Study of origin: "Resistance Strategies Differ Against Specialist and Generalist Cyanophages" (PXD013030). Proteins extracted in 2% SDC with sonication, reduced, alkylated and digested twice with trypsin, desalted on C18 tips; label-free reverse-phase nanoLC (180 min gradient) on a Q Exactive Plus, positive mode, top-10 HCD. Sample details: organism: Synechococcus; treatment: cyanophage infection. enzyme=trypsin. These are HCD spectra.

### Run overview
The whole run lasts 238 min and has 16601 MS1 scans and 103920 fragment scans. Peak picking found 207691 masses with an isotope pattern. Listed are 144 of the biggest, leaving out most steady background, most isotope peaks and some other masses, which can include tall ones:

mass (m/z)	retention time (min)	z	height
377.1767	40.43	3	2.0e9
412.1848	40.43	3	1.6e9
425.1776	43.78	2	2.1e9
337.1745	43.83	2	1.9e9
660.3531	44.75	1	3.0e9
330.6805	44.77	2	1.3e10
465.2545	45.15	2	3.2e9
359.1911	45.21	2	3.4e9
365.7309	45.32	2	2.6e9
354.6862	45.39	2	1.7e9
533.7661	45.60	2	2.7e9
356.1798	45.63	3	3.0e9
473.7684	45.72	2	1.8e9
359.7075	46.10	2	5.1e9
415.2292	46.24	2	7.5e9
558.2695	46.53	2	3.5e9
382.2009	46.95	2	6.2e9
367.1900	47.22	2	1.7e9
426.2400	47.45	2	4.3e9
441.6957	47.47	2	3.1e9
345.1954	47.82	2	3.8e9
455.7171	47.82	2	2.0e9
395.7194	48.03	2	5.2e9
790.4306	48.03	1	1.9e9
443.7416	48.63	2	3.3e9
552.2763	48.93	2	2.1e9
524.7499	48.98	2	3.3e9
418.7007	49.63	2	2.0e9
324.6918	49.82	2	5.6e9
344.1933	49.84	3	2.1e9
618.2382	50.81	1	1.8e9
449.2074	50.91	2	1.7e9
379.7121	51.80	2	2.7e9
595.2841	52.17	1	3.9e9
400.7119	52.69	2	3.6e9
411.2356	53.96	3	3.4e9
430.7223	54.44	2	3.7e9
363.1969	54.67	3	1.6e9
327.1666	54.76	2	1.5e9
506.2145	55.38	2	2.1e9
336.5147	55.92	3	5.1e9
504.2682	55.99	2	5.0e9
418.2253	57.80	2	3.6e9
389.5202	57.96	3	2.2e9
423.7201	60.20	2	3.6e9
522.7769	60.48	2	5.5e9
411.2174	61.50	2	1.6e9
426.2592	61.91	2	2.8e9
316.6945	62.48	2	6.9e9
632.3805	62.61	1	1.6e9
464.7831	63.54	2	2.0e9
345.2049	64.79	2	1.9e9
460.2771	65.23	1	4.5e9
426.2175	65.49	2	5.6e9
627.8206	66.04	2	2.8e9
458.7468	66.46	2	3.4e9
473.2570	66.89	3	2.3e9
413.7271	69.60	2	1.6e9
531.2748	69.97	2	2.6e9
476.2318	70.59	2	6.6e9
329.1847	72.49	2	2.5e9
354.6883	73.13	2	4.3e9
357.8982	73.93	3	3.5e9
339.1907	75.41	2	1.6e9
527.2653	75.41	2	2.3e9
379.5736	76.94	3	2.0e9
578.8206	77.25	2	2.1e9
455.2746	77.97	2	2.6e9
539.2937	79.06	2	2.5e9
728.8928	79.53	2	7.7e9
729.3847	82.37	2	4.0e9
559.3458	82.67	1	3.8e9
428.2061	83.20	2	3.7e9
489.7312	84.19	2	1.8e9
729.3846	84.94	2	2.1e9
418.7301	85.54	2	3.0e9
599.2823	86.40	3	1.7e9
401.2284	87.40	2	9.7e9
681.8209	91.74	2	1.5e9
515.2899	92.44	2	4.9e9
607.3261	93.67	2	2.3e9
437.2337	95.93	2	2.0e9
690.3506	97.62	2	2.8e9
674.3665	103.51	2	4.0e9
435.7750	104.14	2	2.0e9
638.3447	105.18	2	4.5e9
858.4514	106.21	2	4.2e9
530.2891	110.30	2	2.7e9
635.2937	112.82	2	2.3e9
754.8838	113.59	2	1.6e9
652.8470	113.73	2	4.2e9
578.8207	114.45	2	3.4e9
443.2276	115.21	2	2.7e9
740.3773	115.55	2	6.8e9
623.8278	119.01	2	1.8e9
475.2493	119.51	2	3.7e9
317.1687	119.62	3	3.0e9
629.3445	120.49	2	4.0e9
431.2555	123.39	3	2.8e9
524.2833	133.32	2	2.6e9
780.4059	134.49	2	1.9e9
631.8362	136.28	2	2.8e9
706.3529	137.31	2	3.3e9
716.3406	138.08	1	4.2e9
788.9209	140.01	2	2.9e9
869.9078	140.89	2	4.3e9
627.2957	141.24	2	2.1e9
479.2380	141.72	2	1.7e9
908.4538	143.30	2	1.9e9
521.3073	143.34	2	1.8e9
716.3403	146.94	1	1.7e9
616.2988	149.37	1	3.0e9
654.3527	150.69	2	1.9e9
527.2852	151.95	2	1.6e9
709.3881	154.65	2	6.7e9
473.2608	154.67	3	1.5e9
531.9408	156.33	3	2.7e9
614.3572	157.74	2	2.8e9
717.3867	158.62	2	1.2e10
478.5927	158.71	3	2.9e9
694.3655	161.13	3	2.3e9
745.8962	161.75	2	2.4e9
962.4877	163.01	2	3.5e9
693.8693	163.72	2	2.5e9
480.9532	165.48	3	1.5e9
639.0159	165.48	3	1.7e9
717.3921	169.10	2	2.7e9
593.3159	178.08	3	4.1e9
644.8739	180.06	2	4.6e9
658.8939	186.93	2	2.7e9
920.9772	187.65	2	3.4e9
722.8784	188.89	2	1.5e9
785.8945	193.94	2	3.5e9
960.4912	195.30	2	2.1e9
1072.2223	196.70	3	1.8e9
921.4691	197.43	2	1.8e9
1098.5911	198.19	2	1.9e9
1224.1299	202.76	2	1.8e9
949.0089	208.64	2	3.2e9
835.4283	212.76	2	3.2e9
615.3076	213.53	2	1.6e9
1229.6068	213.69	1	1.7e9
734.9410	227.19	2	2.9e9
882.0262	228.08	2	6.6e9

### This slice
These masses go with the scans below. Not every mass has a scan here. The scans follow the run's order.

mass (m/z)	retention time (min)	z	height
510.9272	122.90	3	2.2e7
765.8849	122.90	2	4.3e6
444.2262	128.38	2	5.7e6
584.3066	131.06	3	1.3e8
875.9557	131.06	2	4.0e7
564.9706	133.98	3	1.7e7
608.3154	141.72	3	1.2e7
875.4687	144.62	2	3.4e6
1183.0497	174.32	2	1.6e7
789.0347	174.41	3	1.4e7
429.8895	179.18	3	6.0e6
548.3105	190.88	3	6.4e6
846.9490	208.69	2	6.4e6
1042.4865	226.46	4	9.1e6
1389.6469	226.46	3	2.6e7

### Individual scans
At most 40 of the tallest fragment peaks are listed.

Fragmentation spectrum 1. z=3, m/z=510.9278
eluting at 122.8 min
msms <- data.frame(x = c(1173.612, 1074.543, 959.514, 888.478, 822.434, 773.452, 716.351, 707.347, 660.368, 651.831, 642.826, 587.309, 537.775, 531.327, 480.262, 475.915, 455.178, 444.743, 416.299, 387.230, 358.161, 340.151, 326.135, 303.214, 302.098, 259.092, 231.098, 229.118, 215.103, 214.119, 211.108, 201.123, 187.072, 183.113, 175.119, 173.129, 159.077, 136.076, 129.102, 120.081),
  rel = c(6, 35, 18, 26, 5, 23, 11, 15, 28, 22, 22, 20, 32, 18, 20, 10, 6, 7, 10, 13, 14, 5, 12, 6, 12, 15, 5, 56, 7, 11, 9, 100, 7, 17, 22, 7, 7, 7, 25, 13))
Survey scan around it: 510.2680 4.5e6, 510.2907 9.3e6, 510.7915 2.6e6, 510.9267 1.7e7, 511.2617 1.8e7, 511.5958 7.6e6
Sequence: VEEVDADLEDLKR
Est. probability: 99%
Peak assignments: internal DA-CO (159.077), y1 (175.119), internal DA (187.072), a2 (201.123), b2-H2O (211.108), internal VD (215.103), b2 (229.118), internal EE-CO (231.098), internal EE (259.092), internal DAD (302.098), y2 (303.214), b3-H2O (340.151), b3 (358.161), y6^2+ (387.230), y3 (416.299), y7^2+ (444.743), y8^2+ (480.262), y4 (531.327), y9^2+ (537.775), y10^2+ (587.309), y11-H2O^2+ (642.826), y11^2+ (651.831), y5 (660.368), y12-H2O^2+ (707.347), y12^2+ (716.351), y6 (773.452), y7 (888.478), y8 (959.514), y9 (1074.543), y10 (1173.612)

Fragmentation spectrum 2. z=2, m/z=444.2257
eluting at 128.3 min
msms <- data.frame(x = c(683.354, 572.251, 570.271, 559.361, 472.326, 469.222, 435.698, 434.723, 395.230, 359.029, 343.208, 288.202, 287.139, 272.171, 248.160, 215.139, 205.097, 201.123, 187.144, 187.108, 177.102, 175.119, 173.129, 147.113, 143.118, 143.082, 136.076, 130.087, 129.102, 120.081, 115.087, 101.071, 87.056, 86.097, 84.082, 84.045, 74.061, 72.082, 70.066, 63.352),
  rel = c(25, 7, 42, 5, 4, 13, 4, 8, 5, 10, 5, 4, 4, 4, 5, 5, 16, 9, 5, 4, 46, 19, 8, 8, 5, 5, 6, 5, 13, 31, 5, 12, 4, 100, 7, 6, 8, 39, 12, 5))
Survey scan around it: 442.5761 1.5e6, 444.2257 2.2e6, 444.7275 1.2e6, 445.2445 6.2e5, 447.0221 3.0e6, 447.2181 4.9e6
Sequence: GFITYMR
Est. probability: 95%
Peak assignments: imm(T) (74.061), imm(L/I) (86.097), imm(F) (120.081), imm(Y) (136.076), y1 (175.119), a2 (177.102), internal IT-CO (187.144), b2 (205.097), internal IT (215.139), y3 (469.222), y4 (570.271), y5 (683.354)

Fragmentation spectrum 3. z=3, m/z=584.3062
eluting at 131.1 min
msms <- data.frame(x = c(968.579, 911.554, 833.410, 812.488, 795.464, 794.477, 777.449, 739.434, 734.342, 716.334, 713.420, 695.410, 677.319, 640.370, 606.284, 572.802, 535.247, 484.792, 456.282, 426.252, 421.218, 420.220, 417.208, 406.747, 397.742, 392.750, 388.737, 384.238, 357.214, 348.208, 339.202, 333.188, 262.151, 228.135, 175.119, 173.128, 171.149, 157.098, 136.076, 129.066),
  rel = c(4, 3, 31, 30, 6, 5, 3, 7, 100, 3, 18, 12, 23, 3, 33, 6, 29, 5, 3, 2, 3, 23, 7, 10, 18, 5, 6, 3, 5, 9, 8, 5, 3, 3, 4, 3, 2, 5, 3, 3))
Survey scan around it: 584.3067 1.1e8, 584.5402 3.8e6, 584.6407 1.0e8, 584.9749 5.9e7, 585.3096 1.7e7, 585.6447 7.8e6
Sequence: (+42.01)-M(+15.99)KSVITTVVGAADSASR
Est. probability: 90%
Could also be: M(+15.99)K(+42.01)SVITTVVGAADSASR 10%
Peak assignments for the leading candidate: internal GA (129.066), internal VG (157.098), y1 (175.119), internal VGA (228.135), y2 (262.151), y3 (333.188), internal TVVG (357.214), y9^2+ (417.208), y4 (420.220), y5 (535.247), y6 (606.284), y7 (677.319), y8-H2O (716.334), y8 (734.342), y9 (833.410)

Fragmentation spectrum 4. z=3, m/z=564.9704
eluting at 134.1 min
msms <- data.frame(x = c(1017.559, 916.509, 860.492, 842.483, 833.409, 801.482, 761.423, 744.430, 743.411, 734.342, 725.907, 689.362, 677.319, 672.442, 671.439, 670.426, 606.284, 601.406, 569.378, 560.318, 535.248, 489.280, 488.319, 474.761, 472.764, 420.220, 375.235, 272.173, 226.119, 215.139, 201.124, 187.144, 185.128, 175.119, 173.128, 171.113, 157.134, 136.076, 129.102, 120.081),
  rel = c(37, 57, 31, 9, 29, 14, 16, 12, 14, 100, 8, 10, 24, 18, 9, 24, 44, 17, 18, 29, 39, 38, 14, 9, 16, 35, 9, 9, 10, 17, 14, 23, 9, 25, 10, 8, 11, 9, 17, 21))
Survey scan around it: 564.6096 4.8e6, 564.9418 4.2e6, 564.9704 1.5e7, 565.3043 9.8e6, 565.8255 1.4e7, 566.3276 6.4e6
Relative to scan 3, the neutral mass is about 58.01 Da lighter. The peaks in common include that scan's y1, y4, y5, y6, y7, y8 and y9.
Sequence: MKSVITTVVGAADSASR
Est. probability: 99%
Peak assignments: internal TV-CO (173.128), y1 (175.119), internal TV (201.124), y4 (420.220), y5 (535.248), y6 (606.284), y7 (677.319), y8 (734.342), b7-H2O (743.411), b7 (761.423), y9 (833.409), b8-H2O (842.483), b8 (860.492)
Looks chimeric with: ITDEALLTVR, 2+, precursor 565.82. Ions: b2 (215.139), y3 (375.235), y4 (488.319), y5 (601.406), y6 (672.442), y7 (801.482), y8 (916.509), y9 (1017.559)

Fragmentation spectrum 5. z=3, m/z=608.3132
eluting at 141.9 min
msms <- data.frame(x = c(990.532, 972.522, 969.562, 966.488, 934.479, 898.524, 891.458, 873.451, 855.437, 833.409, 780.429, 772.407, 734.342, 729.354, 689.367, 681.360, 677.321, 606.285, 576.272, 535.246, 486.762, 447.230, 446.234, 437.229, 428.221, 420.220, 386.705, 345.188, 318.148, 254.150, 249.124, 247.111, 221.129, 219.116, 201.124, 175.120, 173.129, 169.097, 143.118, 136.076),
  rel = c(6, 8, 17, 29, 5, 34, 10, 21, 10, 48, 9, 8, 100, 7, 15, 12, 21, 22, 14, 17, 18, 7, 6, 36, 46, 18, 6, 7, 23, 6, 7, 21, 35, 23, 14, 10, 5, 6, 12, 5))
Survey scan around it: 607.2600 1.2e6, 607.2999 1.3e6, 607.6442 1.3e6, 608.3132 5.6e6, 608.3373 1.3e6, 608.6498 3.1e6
Against scan 3, the neutral mass is about 72.02 Da heavier. Shared peaks include scan 3's y1, y4, y5, y6, y7, y8 and y9.
Sequence: M(+15.99)K(+114.03)SVITTVVGAADSASR
Est. probability: 70%
Could also be: something else 30%
Peak assignments: internal TV-CO (173.129), y1 (175.120), internal TV (201.124), b6-H2O^2+ (386.705), y4 (420.220), b7-H2O^2+ (437.229), b7^2+ (446.234), b8-H2O^2+ (486.762), y5 (535.246), b4 (576.272), y6 (606.285), y7 (677.321), b5 (689.367), y8 (734.342), y9 (833.409), b7-H2O (873.451), b7 (891.458), b8-H2O (972.522), b8 (990.532)

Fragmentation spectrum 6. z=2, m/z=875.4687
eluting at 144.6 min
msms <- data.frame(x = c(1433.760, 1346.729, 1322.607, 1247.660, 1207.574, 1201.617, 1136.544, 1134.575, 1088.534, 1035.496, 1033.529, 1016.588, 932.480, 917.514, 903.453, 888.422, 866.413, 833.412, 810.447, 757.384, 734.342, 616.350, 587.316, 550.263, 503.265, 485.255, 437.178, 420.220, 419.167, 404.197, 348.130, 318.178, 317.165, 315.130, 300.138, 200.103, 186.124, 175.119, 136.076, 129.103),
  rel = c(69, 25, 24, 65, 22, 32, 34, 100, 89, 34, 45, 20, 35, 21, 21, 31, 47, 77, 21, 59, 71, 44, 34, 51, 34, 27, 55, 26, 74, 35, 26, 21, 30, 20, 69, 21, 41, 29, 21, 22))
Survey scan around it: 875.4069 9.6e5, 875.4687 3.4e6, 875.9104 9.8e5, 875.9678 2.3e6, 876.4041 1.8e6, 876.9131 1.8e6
Sequence: MK(+57.02)SVITTVVGAADSASR
Est. probability: 20%
Could also be: (+57.02)-MKSVITTVVGAADSASR 15%; something else 65%
Peak assignments for the leading candidate: y1 (175.119), internal GAA (200.103), b2-NH3 (300.138), internal GAAD (315.130), b2 (317.165), b3 (404.197), y4 (420.220), b4-H2O (485.255), b4 (503.265), b5 (616.350), y8 (734.342), y9 (833.412), b8 (917.514), y10 (932.480), b9 (1016.588), y11 (1033.529), y12 (1134.575), y13 (1247.660), y14 (1346.729), y15 (1433.760)

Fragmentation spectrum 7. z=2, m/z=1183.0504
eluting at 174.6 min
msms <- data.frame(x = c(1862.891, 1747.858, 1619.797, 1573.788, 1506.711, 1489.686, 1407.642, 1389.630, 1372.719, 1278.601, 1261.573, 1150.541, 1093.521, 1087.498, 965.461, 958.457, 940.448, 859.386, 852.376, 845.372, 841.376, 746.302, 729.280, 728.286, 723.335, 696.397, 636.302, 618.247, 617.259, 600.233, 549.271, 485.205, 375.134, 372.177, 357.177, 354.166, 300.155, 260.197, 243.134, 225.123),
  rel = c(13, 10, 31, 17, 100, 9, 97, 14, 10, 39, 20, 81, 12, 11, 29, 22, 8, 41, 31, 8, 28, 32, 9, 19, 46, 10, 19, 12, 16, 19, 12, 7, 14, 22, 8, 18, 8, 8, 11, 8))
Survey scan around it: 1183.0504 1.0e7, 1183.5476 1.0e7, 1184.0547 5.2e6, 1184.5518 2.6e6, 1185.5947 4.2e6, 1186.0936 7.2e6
Sequence: ELEMDQIVEQGQLESSC(+57.02)EIK
Est. probability: 99%
Peak assignments: b2-H2O (225.123), b2 (243.134), y2 (260.197), b3-H2O (354.166), internal DQI (357.177), b3 (372.177), internal MDQ (375.134), b4-H2O (485.205), y4 (549.271), b5-H2O (600.233), b5 (618.247), y5 (636.302), y6 (723.335), b6-H2O (728.286), b6-NH3 (729.280), b6 (746.302), b7-H2O (841.376), y7 (852.376), b7 (859.386), b8-H2O (940.448), b8 (958.457), y8 (965.461), b9 (1087.498), y9 (1093.521), y10 (1150.541), y11-NH3 (1261.573), y11 (1278.601), y12-H2O (1389.630), y12 (1407.642), y13-NH3 (1489.686), y13 (1506.711), y14 (1619.797), y15 (1747.858), y16 (1862.891)

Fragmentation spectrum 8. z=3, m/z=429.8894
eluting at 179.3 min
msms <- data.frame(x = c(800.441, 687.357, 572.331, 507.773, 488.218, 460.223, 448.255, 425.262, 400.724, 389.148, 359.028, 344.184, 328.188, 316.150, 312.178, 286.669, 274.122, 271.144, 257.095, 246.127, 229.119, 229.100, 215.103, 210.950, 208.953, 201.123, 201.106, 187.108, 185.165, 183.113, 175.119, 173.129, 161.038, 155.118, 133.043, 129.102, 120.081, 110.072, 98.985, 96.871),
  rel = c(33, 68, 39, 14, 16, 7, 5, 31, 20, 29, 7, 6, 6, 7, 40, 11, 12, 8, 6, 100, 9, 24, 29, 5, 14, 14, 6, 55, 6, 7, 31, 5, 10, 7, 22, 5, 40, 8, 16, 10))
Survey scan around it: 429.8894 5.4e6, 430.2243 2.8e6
Sequence: C(+57.02)IDVIDFLHR
Est. probability: 99%
Peak assignments: imm(H) (110.072), imm(F) (120.081), a1 (133.043), y1 (175.119), internal DV-CO (187.108), internal ID-CO (201.123), internal DV (215.103), internal ID (229.119), a2 (246.127), b2 (274.122), y4^2+ (286.669), y2 (312.178), internal IDV (328.188), y5^2+ (344.184), b3 (389.148), y6^2+ (400.724), y3 (425.262), a4 (460.223), b4 (488.218), y8^2+ (507.773), y4 (572.331), y5 (687.357), y6 (800.441)

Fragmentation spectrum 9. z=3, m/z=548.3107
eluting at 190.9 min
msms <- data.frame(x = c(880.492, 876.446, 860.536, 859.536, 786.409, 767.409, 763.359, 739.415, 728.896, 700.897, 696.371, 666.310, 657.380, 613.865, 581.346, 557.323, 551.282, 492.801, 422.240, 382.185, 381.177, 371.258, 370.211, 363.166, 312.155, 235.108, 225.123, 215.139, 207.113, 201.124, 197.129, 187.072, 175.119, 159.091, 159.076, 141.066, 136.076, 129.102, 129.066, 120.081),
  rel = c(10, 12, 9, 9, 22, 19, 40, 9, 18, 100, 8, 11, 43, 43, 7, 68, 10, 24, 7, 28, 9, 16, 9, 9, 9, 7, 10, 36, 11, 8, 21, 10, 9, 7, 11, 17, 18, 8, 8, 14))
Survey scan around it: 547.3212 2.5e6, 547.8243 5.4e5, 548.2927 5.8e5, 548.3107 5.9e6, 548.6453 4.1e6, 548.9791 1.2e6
Sequence: ELSSLEQDLLALRR
Est. probability: 99%
Peak assignments: y1 (175.119), internal LS (201.124), a2 (215.139), b2-H2O (225.123), b3-H2O (312.155), y6^2+ (371.258), y8^2+ (492.801), y9^2+ (557.323), y10^2+ (613.865), y11^2+ (657.380), y12^2+ (700.897)

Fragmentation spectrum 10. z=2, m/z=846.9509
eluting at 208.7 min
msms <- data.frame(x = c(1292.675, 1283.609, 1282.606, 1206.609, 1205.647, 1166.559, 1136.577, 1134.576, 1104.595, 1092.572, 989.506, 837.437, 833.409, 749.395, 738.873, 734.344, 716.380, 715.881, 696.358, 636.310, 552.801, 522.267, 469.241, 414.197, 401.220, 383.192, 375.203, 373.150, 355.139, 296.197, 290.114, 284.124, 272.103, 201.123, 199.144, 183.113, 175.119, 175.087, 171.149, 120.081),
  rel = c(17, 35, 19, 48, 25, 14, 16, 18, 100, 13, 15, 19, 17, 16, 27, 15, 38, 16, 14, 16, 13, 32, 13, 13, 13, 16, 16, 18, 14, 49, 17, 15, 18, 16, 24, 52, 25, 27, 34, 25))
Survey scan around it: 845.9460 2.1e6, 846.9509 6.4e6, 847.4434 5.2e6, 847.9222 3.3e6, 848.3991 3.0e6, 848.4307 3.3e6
Same neutral mass as scan 4, at another charge, but 75 min later. The peaks in common include that scan's y1, y8 and y9.
Sequence: MKSVITTVVGAADSASR
Est. probability: 90%
Peak assignments: y1 (175.119), b15^2+ (716.380), y8 (734.344), y9 (833.409), y12 (1134.576)

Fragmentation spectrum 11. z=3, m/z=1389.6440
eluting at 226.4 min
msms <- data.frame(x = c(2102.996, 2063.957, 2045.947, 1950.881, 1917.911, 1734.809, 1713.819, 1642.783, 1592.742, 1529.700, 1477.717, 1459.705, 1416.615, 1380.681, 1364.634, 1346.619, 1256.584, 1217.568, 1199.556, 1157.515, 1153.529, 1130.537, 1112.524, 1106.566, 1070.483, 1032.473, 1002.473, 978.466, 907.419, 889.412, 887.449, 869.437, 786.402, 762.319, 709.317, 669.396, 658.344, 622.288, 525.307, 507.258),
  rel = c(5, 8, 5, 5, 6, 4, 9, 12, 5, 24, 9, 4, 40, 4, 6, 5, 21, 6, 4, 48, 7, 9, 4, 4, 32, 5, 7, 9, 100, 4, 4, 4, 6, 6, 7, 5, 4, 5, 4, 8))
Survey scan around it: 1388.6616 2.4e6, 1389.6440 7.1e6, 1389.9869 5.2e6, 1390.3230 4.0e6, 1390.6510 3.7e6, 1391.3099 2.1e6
Sequence: VLSGSVDQTDQSFLDDDQIGQGFALLC(+57.02)VSYPTSDC(+57.02)SIK as its M+1 isotope
Est. probability: 98%
Peak assignments: y4 (507.258), b6-H2O (525.307), y5 (622.288), b7 (658.344), y6 (709.317), b8 (786.402), b9-H2O (869.437), b9 (887.449), y8-H2O (889.412), y8 (907.419), b10 (1002.473), y9 (1070.483), b11-H2O (1112.524), b11 (1130.537), y10 (1157.515), b12-H2O (1199.556), b12 (1217.568), y11 (1256.584), b13-H2O (1346.619), b13 (1364.634), y12 (1416.615), b14-H2O (1459.705), b14 (1477.717), y13 (1529.700), b15 (1592.742), y14 (1642.783), y15 (1713.819), y17 (1917.911), b19 (2063.957), y19 (2102.996)

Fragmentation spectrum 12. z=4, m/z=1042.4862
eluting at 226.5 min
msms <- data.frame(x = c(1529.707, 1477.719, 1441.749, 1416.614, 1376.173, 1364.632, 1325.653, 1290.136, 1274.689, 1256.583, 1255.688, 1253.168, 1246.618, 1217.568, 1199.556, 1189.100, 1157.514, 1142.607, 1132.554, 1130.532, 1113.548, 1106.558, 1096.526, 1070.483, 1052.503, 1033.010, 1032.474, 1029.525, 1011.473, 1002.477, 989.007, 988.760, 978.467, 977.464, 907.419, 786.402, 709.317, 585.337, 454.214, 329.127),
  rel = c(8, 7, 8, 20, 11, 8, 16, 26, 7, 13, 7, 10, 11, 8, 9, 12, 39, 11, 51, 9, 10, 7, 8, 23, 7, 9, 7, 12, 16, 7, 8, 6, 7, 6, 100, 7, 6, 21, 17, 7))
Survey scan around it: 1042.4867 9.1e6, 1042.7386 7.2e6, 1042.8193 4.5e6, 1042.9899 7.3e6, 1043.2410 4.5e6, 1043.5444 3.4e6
Sequence: VLSGSVDQTDQSFLDDDQIGQGFALLC(+57.02)VSYPTSDC(+57.02)SIK as its M+1 isotope
Est. probability: 75%
Could also be: VLSGSVDQTDQSFLDDDQIGQ(+0.98)GFALLC(+57.02)VSYPTSDC(+57.02)SIK 10%; something else 15%
Peak assignments for the leading candidate: y8^2+ (454.214), y6 (709.317), b8 (786.402), y8 (907.419), b10 (1002.477), y9 (1070.483), b11 (1130.532), y10 (1157.514), b12-H2O (1199.556), b12 (1217.568), y11 (1256.583), b13 (1364.632), y12 (1416.614), b14 (1477.719), y13 (1529.707)

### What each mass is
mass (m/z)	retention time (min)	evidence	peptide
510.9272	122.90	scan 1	VEEVDADLEDLKR
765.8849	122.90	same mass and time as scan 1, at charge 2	VEEVDADLEDLKR
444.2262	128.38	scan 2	GFITYMR
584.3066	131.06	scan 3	(+42.01)-M(+15.99)KSVITTVVGAADSASR (site uncertain)
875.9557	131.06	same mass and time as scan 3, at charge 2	(+42.01)-M(+15.99)KSVITTVVGAADSASR (site uncertain)
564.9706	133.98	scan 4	MKSVITTVVGAADSASR
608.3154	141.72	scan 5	M(+15.99)K(+114.03)SVITTVVGAADSASR (uncertain)
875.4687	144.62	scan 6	MK(+57.02)SVITTVVGAADSASR (only a guess)
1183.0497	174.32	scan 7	ELEMDQIVEQGQLESSC(+57.02)EIK
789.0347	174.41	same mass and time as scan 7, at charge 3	ELEMDQIVEQGQLESSC(+57.02)EIK
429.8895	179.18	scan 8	C(+57.02)IDVIDFLHR
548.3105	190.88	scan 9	ELSSLEQDLLALRR
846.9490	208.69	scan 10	MKSVITTVVGAADSASR
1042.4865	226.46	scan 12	VLSGSVDQTDQSFLDDDQIGQGFALLC(+57.02)VSYPTSDC(+57.02)SIK as its M+1 isotope (uncertain)
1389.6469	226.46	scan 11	VLSGSVDQTDQSFLDDDQIGQGFALLC(+57.02)VSYPTSDC(+57.02)SIK as its M+1 isotope